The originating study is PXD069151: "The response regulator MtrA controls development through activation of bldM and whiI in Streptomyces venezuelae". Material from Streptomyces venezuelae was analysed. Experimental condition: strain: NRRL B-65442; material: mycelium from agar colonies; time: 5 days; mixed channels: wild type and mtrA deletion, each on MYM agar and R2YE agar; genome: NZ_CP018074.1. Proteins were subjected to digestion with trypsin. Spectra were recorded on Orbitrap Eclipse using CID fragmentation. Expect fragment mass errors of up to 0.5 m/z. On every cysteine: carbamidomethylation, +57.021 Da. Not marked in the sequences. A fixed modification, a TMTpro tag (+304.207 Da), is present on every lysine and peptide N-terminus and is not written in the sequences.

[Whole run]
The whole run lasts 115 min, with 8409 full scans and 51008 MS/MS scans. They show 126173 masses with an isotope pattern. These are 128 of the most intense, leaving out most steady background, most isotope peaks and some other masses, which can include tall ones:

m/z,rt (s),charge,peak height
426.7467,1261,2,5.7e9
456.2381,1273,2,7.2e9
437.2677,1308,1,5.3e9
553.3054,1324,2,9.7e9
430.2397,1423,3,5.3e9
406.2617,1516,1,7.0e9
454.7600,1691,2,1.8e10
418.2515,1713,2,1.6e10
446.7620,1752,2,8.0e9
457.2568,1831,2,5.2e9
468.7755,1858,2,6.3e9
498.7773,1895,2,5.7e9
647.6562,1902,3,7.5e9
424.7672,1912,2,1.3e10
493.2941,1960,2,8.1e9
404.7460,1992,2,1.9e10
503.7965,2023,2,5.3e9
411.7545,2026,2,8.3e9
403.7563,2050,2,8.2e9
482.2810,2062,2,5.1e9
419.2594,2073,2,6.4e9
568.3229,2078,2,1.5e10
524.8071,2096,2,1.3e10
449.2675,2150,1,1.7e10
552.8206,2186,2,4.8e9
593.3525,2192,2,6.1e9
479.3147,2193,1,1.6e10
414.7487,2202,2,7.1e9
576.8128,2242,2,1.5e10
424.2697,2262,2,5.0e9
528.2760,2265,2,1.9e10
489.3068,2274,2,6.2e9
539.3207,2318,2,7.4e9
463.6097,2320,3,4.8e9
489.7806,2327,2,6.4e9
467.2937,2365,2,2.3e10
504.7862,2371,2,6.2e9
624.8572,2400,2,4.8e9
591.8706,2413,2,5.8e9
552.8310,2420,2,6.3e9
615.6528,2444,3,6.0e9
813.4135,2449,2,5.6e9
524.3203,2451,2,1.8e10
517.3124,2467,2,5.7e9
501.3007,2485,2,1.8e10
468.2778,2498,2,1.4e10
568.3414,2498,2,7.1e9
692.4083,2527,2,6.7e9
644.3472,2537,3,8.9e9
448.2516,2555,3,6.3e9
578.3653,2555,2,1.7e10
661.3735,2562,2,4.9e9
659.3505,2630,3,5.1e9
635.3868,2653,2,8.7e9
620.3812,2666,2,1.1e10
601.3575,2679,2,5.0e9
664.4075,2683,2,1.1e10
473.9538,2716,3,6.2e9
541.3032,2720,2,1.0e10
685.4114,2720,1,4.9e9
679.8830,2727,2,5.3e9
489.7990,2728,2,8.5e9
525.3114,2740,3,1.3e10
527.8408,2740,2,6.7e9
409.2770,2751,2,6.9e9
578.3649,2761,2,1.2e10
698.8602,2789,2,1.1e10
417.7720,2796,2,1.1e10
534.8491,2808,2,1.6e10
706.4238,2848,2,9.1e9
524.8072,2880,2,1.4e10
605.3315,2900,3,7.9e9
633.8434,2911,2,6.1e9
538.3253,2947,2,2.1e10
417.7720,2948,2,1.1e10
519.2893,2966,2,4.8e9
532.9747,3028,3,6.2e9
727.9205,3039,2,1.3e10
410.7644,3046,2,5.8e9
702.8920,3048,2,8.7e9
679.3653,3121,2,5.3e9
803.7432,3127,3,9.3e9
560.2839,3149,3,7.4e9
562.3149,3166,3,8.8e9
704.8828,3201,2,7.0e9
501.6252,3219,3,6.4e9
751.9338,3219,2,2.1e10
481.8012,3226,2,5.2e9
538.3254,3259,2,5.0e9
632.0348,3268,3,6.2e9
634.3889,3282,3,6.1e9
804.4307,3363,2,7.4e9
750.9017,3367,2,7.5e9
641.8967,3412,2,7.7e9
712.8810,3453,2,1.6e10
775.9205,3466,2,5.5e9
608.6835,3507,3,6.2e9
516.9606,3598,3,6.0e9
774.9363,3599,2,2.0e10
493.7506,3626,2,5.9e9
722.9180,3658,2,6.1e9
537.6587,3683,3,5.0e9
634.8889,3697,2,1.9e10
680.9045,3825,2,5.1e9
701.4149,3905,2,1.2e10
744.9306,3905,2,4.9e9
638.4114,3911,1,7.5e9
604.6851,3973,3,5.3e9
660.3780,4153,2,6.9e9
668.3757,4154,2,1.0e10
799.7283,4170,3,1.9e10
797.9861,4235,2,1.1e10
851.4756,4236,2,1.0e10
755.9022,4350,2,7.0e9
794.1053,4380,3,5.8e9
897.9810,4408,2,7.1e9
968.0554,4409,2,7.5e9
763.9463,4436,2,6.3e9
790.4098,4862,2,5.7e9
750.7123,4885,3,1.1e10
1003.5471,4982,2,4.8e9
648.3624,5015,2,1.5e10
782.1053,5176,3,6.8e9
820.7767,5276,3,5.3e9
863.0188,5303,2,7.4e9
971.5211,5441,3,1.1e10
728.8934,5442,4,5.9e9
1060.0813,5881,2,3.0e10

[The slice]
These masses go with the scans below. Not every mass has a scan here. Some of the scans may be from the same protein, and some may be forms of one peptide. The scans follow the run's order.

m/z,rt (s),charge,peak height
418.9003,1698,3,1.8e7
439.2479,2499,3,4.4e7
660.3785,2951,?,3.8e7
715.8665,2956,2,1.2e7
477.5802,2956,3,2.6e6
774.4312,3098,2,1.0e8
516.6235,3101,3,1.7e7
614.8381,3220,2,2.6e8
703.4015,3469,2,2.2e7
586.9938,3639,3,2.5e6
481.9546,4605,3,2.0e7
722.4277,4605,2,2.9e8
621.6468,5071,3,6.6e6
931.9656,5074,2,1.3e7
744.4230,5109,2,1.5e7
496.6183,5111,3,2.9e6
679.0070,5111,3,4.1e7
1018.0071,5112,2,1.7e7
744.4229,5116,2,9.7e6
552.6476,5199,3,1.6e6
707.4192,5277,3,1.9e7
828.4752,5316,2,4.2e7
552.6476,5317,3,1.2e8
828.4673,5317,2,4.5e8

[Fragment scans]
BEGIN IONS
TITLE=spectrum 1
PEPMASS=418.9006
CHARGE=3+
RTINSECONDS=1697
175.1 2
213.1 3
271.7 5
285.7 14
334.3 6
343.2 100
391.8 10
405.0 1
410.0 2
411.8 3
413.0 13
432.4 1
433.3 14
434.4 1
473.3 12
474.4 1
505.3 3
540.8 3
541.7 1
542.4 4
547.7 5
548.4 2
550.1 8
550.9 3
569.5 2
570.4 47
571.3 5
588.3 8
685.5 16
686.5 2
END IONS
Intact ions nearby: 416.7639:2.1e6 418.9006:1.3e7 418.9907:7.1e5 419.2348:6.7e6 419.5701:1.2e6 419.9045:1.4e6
Ion assignments:
343.2,y7++
570.4,b2
685.5,y7
285.7,b2++ or y6-H2O++
433.3,b1
413.0,p-H2O+++
473.3,y5
391.8,b4++
588.3,y6
542.4,a2
505.3,b7++
540.8,b8++
686.5,y7 M+1
474.4,y5 M+1
434.4,b1 M+1
Peptide matches:
#1 QHPDGGIAR (confidence 99%)
From: Probable allantoicase (alc, A0A5P2AQB5)

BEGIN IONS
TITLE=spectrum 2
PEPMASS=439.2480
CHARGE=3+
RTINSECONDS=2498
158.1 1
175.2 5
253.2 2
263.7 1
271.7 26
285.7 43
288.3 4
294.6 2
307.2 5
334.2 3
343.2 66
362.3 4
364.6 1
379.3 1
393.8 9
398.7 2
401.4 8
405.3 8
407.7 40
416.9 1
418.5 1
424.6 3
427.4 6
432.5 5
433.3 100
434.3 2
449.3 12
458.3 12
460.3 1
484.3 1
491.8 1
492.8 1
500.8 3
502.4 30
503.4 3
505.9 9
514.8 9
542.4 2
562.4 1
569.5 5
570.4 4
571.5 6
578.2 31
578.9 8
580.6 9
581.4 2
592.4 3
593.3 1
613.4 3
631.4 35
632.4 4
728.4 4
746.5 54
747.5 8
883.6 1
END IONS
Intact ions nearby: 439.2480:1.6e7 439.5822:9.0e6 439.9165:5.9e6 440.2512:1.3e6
Ion assignments:
433.3,b2
343.2,b4++
746.5,y6
285.7,b3++
407.7,b5++
631.4,y5
502.4,y4
458.3,b6++
449.3,b6-H2O++
505.9,b7-H2O++
514.8,b7++
401.4,y3
747.5,y6 M+1
405.3,a2
571.5,b8++
175.2,y1
307.2,y5-H2O++
570.4,b3
362.3,b1
632.4,y5 M+1
728.4,y6-H2O
288.3,y2
613.4,y5-H2O
503.4,y4 M+1
434.3,b2 M+1
Peptide matches:
#1 GAHDETLLR (confidence 99%)
From: N-acetylglucosamine-6-phosphate deacetylase (nagA, A0A5P2AV19)

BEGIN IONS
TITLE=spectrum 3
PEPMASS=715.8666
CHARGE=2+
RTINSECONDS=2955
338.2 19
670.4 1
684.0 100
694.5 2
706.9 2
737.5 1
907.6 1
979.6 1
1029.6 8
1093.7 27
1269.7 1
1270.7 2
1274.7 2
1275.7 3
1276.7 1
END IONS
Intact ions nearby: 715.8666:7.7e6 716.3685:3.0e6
Ion assignments:
1093.7,b8
338.2,y2
706.9,p-H2O++
694.5,y6
737.5,b4
907.6,b6
979.6,y9
Peptide matches:
#1 M[Oxidation]VGEAVADYR (confidence 90%)
From: Transcription-repair-coupling factor (mfd, A0A5P2AU21)

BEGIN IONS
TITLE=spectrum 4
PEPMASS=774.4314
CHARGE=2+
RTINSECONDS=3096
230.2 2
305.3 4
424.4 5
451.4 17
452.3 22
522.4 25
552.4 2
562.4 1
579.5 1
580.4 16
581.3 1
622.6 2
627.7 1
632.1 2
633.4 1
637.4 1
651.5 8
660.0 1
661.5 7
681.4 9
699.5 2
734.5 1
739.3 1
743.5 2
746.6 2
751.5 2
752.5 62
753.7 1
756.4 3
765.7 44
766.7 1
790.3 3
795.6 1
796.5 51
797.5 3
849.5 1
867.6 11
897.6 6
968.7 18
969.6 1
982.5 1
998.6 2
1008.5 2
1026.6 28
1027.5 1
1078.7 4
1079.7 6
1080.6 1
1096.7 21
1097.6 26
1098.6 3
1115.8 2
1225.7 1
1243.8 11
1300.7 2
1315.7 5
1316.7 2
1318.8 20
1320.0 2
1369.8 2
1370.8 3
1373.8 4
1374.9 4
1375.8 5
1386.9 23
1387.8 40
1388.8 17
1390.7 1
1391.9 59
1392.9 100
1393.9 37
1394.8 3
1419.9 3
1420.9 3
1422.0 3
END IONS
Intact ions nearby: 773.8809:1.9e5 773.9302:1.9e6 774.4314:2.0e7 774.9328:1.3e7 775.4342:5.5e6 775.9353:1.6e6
Ion assignments:
752.5,y4
796.5,b4
765.7,p-H2O++
1026.6,b6
1097.6,b7
522.4,y2
452.3,b1
1096.7,y7
968.7,y6
451.4,y1
580.4,b2
867.6,y5
681.4,b3
651.5,y3
897.6,b5
424.4,a1
1078.7,y7-H2O
797.5,b4 M+1
1098.6,b7 M+1
1008.5,b6-H2O
1027.5,b6 M+1
753.7,y4 M+1
969.6,y6 M+1
581.3,b2 M+1
Peptide matches:
#1 FQTDTEAK (confidence 99%)
From: Transcription-repair-coupling factor (mfd, A0A5P2AU21)

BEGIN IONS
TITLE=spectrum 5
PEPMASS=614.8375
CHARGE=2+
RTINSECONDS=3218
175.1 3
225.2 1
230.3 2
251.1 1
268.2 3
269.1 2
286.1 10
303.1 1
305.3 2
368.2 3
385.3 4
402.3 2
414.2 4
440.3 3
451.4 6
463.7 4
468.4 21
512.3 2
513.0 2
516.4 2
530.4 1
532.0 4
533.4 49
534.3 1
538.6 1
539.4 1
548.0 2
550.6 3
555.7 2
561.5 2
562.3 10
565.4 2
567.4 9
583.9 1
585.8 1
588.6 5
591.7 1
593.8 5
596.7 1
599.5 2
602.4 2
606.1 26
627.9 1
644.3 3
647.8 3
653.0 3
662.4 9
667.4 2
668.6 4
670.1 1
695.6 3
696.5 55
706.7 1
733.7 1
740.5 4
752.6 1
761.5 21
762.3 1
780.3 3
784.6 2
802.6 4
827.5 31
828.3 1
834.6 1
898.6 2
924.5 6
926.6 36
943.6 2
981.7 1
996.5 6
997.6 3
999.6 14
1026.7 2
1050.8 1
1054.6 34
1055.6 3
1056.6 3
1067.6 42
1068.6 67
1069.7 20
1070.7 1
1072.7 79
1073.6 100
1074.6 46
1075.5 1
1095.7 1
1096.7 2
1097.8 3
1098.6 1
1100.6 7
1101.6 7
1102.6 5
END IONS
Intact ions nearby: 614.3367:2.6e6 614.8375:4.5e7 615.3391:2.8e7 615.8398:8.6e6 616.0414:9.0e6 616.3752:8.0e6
Ion assignments:
696.5,b3
533.4,y4
926.6,b5
1054.6,b6
827.5,b4
606.1,p-H2O++
468.4,b1
761.5,y6
286.1,y2-NH3
567.4,b2
662.4,y5
385.3,y3-NH3
1055.6,b6 M+1
440.3,a1
175.1,y1
644.3,y5-H2O
402.3,y3
534.3,y4 M+1
762.3,y6 M+1
Peptide matches:
#1 YVEMVQR (confidence 99%)
From: Transcription-repair-coupling factor (mfd, A0A5P2AU21)

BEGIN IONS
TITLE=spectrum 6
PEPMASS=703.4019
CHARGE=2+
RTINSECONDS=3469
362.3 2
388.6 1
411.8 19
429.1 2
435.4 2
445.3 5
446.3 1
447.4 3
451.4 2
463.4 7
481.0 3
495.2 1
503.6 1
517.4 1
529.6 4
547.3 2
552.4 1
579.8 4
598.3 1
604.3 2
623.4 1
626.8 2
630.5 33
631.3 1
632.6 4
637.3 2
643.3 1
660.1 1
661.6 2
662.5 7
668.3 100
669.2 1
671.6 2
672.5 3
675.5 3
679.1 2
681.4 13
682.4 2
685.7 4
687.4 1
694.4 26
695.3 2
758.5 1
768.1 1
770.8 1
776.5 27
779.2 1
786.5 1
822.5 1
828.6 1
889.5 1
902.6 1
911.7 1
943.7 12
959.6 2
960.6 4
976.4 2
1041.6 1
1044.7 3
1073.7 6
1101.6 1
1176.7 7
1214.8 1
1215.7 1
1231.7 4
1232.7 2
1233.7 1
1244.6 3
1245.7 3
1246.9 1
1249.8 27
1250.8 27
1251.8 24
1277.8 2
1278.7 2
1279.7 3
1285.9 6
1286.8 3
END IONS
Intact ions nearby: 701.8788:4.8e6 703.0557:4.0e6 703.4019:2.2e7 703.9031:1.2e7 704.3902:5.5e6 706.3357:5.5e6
Ion assignments: no assignments
Peptide matches: no reliable match

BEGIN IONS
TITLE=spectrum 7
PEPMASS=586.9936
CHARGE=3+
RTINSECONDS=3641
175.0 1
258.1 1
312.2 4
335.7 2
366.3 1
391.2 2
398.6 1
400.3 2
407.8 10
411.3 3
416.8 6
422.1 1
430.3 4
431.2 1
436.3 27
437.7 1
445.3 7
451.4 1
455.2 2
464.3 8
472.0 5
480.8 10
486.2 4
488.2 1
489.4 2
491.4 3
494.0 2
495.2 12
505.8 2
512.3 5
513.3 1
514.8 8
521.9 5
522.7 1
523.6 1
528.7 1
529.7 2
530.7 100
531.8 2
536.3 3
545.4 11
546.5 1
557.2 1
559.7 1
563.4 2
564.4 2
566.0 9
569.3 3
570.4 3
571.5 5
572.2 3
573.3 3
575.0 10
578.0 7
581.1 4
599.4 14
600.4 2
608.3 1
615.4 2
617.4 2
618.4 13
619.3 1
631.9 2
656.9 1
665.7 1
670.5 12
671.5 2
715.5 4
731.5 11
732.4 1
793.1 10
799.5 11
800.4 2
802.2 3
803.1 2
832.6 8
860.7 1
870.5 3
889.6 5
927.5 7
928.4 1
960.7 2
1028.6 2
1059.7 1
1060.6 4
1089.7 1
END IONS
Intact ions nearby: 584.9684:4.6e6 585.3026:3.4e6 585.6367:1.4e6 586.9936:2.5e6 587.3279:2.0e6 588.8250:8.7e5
Ion assignments:
599.4,y5
618.4,b3
670.5,y6
545.4,b8++
799.5,y7
731.5,b4
793.1,b13++
480.8,b7++
514.8,y10++
832.6,b5
464.3,y9++
927.5,y9
472.0,b7-H2O++
889.6,b6
571.5,y11++
512.3,y4
312.2,y2
715.5,b12-H2O++
411.3,y3
870.5,y8
615.4,b10-H2O++
960.7,b7
800.4,y7 M+1
513.3,y4 M+1
732.4,b4 M+1
619.3,b3 M+1
928.4,y9 M+1
Peptide matches:
#1 LAELTGAEASTVHR (confidence 99%)
From: ATP-dependent RecD2 DNA helicase (recD2, A0A5P2C228)

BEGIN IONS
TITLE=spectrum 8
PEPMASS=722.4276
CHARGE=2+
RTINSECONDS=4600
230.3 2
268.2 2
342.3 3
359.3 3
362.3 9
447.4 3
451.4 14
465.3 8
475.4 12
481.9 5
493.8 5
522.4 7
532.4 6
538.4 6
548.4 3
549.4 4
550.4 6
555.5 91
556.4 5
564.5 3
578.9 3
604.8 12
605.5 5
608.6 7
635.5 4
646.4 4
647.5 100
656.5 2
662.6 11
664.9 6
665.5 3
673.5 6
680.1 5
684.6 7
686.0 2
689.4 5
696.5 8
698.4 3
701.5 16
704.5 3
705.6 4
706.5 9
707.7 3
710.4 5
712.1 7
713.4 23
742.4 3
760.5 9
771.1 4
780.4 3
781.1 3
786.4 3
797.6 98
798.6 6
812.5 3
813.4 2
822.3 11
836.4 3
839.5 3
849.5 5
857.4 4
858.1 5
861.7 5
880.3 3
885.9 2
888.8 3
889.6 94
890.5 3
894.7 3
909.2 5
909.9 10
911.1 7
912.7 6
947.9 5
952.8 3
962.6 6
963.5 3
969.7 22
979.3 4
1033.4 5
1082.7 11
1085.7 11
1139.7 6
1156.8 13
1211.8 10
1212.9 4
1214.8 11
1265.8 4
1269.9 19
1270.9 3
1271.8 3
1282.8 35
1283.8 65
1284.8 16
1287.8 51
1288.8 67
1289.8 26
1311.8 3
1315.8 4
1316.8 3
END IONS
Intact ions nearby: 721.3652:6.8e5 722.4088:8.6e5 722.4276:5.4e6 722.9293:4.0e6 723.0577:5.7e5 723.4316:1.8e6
Ion assignments:
647.5,b4
797.6,y7
889.6,b6
555.5,y5
713.4,p-H2O++
969.7,y9
1269.9,b10
1156.8,b9
475.4,b2
1085.7,b8
1082.7,y10
362.3,b1
760.5,b5
684.6,y6
538.4,y5-NH3
798.6,y7 M+1
912.7,y8
532.4,b3
556.4,y5 M+1
1270.9,b10 M+1
894.7,y8-H2O
342.3,y3-NH3
890.5,b6 M+1
447.4,a2
359.3,y3
Peptide matches:
#1 GLGDLEPVALR (confidence 99%)
From: Transcription-repair-coupling factor (mfd, A0A5P2AU21)

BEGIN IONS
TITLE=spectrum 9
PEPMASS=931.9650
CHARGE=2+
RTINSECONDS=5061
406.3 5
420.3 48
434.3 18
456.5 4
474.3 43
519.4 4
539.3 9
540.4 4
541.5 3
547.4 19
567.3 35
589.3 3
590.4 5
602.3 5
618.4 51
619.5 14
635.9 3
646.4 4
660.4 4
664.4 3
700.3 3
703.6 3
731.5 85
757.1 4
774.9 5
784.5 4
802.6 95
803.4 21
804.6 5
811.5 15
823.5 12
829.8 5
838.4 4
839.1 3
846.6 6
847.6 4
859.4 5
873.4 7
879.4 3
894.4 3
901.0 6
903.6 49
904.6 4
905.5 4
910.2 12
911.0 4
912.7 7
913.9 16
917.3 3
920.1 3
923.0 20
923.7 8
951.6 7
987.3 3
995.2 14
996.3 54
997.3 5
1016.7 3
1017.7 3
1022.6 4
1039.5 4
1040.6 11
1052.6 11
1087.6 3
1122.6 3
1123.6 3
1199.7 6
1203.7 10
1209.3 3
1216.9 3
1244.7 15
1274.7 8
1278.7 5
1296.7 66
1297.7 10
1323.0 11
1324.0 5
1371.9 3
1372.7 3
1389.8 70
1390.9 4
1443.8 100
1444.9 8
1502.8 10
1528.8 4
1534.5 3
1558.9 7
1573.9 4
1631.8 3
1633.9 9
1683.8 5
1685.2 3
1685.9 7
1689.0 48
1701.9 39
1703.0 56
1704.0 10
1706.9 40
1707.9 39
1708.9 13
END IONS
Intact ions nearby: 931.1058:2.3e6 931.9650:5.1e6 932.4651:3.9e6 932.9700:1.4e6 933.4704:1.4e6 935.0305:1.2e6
Ion assignments:
1443.8,y12
1389.8,b9
1296.7,y11
1689.0,b12
420.3,b1
474.3,y4
567.3,b2
923.0,p-H2O++
811.5,b4
823.5,y7
1040.6,b6
1052.6,y9
1297.7,y11 M+1
1203.7,b7
1502.8,b10
539.3,a2
1444.9,y12 M+1
1274.7,b8
912.7,b5
951.6,y8
1199.7,y10
1278.7,y11-H2O
1022.6,b6-H2O
1573.9,b11
646.4,b3-H2O
660.4,y6
1390.9,b9 M+1
589.3,y5
664.4,b3
Peptide matches:
#1 DFPFTQYADLADR (confidence 99%)
From: Probable allantoicase (alc, A0A5P2AQB5)

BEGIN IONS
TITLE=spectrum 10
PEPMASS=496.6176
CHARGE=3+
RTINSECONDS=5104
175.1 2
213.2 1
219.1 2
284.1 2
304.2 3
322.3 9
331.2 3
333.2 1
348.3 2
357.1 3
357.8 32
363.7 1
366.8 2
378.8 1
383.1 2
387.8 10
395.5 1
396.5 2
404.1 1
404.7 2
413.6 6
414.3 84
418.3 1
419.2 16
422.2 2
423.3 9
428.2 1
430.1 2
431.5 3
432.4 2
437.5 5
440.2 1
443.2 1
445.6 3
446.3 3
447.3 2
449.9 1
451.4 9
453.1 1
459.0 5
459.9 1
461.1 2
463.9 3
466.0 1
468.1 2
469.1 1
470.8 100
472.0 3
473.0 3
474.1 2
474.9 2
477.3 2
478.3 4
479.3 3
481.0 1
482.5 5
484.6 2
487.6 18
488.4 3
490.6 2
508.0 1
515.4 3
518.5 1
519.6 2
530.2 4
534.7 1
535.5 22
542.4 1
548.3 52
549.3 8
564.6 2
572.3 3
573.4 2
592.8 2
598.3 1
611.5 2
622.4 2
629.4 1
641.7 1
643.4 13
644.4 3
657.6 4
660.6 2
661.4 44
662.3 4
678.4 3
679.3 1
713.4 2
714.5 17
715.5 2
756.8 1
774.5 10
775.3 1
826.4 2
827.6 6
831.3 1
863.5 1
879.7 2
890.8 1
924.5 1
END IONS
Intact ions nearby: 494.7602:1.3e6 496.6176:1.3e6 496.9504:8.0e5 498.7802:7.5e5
Ion assignments:
470.8,b7++
414.3,b6++
548.3,y4
661.4,y5
357.8,b5++
535.5,b8++
714.5,b5
419.2,y3
643.4,b4
387.8,y6++
774.5,y6
322.3,y5-H2O++ or b4++
423.3,y7++
549.3,y4 M+1
827.6,b6
459.0,y8++
657.6,b10++
662.3,y5 M+1
530.2,y4-H2O
304.2,y2
331.2,y5++
515.4,y9++
572.3,b3
644.4,b4 M+1
715.5,b5 M+1
775.3,y6 M+1
Peptide matches:
#1 GPIAALLEDER (confidence 99%)
From: N-acetylglucosamine-6-phosphate deacetylase (nagA, A0A5P2AV19)

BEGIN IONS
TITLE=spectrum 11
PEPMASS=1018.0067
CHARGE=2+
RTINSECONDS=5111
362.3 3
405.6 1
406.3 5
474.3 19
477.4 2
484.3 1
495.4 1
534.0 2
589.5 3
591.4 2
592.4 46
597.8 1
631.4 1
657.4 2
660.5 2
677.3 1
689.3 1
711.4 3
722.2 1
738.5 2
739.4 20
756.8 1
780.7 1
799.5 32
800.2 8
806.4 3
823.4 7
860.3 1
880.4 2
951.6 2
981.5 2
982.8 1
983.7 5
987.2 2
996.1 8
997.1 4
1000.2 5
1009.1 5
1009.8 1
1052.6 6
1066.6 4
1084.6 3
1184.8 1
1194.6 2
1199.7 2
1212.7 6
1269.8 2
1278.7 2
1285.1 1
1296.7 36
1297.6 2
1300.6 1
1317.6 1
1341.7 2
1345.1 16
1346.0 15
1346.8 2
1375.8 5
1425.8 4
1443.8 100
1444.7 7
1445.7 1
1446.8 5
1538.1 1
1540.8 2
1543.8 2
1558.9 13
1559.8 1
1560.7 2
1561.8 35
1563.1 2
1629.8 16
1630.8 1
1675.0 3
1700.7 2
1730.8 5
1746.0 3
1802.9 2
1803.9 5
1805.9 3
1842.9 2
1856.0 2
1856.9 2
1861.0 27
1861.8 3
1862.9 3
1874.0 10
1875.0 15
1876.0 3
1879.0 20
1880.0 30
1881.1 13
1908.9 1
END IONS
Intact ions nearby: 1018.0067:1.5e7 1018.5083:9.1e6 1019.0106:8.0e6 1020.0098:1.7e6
Against scan 9, the neutral mass is about 172.08 Da heavier. Recurring here: scan 9's y4, y5, y7, y8, y9, y10, y11 and y12. Shifted by that mass: that scan's b1 to 592.4 (b3 here), b2 to 739.4 (b4 here), b4 to 983.7 (b6 here), b5 to 1084.6 (b7 here), b6 to 1212.7 (b8 here).
Ion assignments:
1443.8,y12
592.4,b3
1296.7,y11
1561.8,b11
1861.0,b14
739.4,b4
474.3,y4
1629.8,y14
1558.9,y13
823.4,y7
1444.7,y12 M+1
1052.6,y9
1212.7,b8
983.7,b6
1009.1,p-H2O++
1375.8,b9
1446.8,b10
406.3,b1
1066.6,b7-H2O
1425.8,y12-H2O
1746.0,b13
1861.8,b14 M+1
589.5,y5
1675.0,b12
1084.6,b7
711.4,a4
1194.6,b8-H2O
1540.8,y13-H2O
951.6,y8
1199.7,y10
477.4,b2
591.4,y10-H2O++
1297.6,y11 M+1
1630.8,y14 M+1
1559.8,y13 M+1
Peptide matches:
#1 TADFPFTQYADLADR (confidence 99%)
From: Probable allantoicase (alc, A0A5P2AQB5)

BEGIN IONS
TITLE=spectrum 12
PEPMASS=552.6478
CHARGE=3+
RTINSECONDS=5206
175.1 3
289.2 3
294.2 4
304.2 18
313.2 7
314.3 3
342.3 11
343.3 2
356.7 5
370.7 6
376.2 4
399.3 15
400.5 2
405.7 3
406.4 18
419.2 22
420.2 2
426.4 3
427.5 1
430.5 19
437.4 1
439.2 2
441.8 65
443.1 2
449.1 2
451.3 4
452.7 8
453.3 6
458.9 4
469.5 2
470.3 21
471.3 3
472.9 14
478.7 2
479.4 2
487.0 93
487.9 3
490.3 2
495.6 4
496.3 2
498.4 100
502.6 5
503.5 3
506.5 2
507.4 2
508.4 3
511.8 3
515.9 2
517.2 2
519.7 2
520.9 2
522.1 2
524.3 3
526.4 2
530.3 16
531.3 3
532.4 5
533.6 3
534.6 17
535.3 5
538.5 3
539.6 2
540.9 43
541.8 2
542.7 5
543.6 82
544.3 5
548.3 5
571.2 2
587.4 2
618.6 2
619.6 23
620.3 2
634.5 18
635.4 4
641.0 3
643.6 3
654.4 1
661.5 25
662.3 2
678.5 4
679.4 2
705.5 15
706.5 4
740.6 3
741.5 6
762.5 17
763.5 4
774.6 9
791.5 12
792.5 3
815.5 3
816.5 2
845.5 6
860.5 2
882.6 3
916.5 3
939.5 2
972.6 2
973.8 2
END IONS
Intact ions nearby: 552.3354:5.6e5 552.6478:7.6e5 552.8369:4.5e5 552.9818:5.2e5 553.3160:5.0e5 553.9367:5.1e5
Against scan 10, this peptide measures about 168.09 Da heavier. Shared peaks include that scan's y2, y3, y4, y5, y6 and y8++. Shifted by that mass, divided by the ion's charge: that scan's b3 to 740.6 (b5 here), b5 to 882.6 (b7 here), b5++ to 441.8 (b7++ here), b6++ to 498.4 (b8++ here), b8++ to 619.6 (b10++ here).
Ion assignments:
498.4,b8++
441.8,b7++
661.5,y5
619.6,b10++
419.2,y3
406.4,b6++
304.2,y2
530.3,b3
774.6,y6
845.5,y7
548.3,y4
376.2,b1
458.9,y8++
740.6,b5
916.5,y8
882.6,b7
641.0,y12++
175.1,y1
420.2,y3 M+1
662.3,y5 M+1
Peptide matches:
#1 APGPIAALLEDER (confidence 90%)
From: N-acetylglucosamine-6-phosphate deacetylase (nagA, A0A5P2AV19)

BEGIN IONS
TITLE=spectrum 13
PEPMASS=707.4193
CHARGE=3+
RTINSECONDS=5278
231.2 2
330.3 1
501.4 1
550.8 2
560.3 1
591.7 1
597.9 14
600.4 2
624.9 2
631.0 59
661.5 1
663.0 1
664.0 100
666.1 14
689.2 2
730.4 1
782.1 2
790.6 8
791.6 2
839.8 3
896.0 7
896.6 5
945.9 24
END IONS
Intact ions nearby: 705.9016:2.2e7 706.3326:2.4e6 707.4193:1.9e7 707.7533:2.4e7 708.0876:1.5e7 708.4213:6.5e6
Ion assignments:
945.9,b13++
666.1,y10++
790.6,b5
896.0,b12++
839.8,b11++
231.2,y2
791.6,b5 M+1
Peptide matches:
#1 VGSLEPGKDADIVVL (confidence 50%)
#2 VGSLEPGKDADLVVL (confidence 50%)
From: N-acetylglucosamine-6-phosphate deacetylase (nagA, A0A5P2AV19)

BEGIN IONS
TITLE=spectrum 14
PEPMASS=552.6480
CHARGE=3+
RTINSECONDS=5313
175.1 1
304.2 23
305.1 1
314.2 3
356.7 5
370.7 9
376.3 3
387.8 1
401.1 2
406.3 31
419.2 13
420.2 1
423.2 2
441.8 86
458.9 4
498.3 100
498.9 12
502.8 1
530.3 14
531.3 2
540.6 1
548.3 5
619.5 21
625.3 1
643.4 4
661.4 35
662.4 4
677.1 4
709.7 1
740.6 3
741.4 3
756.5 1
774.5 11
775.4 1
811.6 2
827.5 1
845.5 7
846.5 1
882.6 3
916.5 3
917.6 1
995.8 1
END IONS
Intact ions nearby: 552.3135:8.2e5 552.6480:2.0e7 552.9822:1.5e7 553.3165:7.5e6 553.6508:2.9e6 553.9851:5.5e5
The same precursor as scan 12, but 2 min later. Recurring here: scan 12's y2, y3, y4, y5, y6, y7, y8 and y8++.
Ion assignments:
498.3,b8++
441.8,b7++
661.4,y5
406.3,b6++
304.2,y2
619.5,b10++
530.3,b3 or y4-H2O
419.2,y3
774.5,y6
370.7,b5++
845.5,y7
548.3,y4
643.4,y5-H2O
677.1,b11++
662.4,y5 M+1
458.9,y8++
376.3,b1
882.6,b7
916.5,y8
741.4,b12++
740.6,b5
314.2,b4++
775.4,y6 M+1
846.5,y7 M+1
420.2,y3 M+1
917.6,y8 M+1
Peptide matches:
#1 APGPIAALLEDER (confidence 99%)
From: N-acetylglucosamine-6-phosphate deacetylase (nagA, A0A5P2AV19)

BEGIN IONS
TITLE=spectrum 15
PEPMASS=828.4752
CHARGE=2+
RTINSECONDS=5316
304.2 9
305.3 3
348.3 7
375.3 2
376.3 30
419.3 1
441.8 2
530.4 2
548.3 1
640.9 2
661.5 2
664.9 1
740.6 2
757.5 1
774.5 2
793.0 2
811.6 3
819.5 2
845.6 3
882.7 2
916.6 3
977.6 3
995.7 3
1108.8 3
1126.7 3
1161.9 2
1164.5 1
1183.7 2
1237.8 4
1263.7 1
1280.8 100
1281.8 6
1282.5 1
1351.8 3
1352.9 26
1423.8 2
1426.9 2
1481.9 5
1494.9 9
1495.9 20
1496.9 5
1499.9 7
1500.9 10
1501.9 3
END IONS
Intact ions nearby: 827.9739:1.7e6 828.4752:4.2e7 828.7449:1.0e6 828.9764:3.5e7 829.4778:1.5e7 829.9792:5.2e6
Same neutral mass as scan 14, in a different charge state and at about the same time. Shared peaks include scan 14's b5, b7, y2, y3, y4, y5, y7 and y8.
Ion assignments:
1280.8,y12
376.3,b1
1352.9,b11
304.2,y2
348.3,a1
1281.8,y12 M+1
1481.9,b12
1237.8,b10
1126.7,y10
916.6,y8
977.6,b8-H2O
995.7,b8
811.6,b6
845.6,y7
640.9,y12++
740.6,b5
882.7,b7
819.5,p-H2O++
661.5,y5
419.3,y3
757.5,y6-NH3
548.3,y4
Peptide matches:
#1 APGPIAALLEDER (confidence 90%)
From: N-acetylglucosamine-6-phosphate deacetylase (nagA, A0A5P2AV19)

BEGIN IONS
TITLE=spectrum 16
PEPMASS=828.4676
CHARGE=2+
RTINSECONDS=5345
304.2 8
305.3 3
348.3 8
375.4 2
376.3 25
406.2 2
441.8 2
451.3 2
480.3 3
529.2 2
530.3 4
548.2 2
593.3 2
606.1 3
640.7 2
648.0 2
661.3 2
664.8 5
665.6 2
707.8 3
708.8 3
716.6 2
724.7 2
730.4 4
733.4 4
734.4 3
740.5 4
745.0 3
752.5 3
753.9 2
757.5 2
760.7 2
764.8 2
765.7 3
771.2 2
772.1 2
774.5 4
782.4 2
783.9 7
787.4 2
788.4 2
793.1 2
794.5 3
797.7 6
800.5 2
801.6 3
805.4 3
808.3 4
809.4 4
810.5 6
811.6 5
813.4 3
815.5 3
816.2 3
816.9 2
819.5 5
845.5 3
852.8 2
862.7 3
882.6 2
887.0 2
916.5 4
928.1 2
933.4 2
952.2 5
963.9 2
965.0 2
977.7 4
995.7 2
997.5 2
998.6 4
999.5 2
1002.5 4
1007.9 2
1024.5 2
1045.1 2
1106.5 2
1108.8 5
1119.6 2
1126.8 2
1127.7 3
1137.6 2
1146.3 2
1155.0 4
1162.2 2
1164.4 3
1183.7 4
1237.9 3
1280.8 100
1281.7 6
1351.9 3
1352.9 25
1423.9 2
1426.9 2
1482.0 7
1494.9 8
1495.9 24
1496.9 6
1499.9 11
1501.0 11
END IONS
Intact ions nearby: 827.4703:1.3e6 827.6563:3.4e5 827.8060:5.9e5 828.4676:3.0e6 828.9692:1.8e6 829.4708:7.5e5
The same neutral mass as scan 12, at another charge, but 2 min later. Recurring here: scan 12's b1, b5, b7, y2, y4, y6, y7 and y8.
Ion assignments:
1280.8,y12
1352.9,b11
376.3,b1
348.3,a1
304.2,y2
1482.0,b12
1281.7,y12 M+1
811.6,b6
1183.7,y11
977.7,b8-H2O
740.5,b5
774.5,y6
916.5,y8
1237.9,b10
845.5,y7
882.6,b7
1126.8,y10
757.5,y6-NH3
548.2,y4
995.7,b8
Peptide matches:
#1 APGPIAALLEDER (confidence 99%)
From: N-acetylglucosamine-6-phosphate deacetylase (nagA, A0A5P2AV19)

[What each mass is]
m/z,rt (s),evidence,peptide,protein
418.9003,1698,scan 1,QHPDGGIAR,alc
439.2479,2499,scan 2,GAHDETLLR,nagA
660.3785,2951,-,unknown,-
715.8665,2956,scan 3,M[Oxidation]VGEAVADYR,mfd
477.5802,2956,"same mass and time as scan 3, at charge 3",M[Oxidation]VGEAVADYR,mfd
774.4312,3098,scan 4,FQTDTEAK,mfd
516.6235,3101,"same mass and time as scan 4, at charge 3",FQTDTEAK,mfd
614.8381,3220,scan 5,YVEMVQR,mfd
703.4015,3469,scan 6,unknown,-
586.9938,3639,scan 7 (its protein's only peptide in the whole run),LAELTGAEASTVHR,recD2 (rests on one peptide)
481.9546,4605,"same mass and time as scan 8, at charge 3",GLGDLEPVALR,mfd
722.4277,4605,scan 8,GLGDLEPVALR,mfd
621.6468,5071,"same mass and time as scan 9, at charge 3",DFPFTQYADLADR,alc
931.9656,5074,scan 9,DFPFTQYADLADR,alc
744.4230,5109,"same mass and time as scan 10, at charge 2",GPIAALLEDER,nagA
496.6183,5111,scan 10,GPIAALLEDER,nagA
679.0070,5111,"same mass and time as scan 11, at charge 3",TADFPFTQYADLADR,alc
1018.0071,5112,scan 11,TADFPFTQYADLADR,alc
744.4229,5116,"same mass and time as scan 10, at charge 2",GPIAALLEDER,nagA
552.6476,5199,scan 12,APGPIAALLEDER,nagA
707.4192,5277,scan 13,VGSLEPGKDADIVVL (I or L uncertain),nagA
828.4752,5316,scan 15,APGPIAALLEDER,nagA
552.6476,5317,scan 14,APGPIAALLEDER,nagA
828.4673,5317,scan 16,APGPIAALLEDER,nagA

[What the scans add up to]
- Scans 1, 9 and 11: 3 peptides of Probable allantoicase (alc, A0A5P2AQB5). These scans cover residues 26-40 and 189-197 of its 372 residues.
- Scans 2, 10, 12, 13, 14, 15 and 16: 4 peptides of N-acetylglucosamine-6-phosphate deacetylase (nagA, A0A5P2AV19). These scans cover residues 133-141, 222-234 and 345-359 of its 384 residues.
- Scans 3, 4, 5 and 8: 4 peptides of Transcription-repair-coupling factor (mfd, A0A5P2AU21). These scans cover residues 142-152, 515-521, 712-719 and 1004-1013 of its 1176 residues.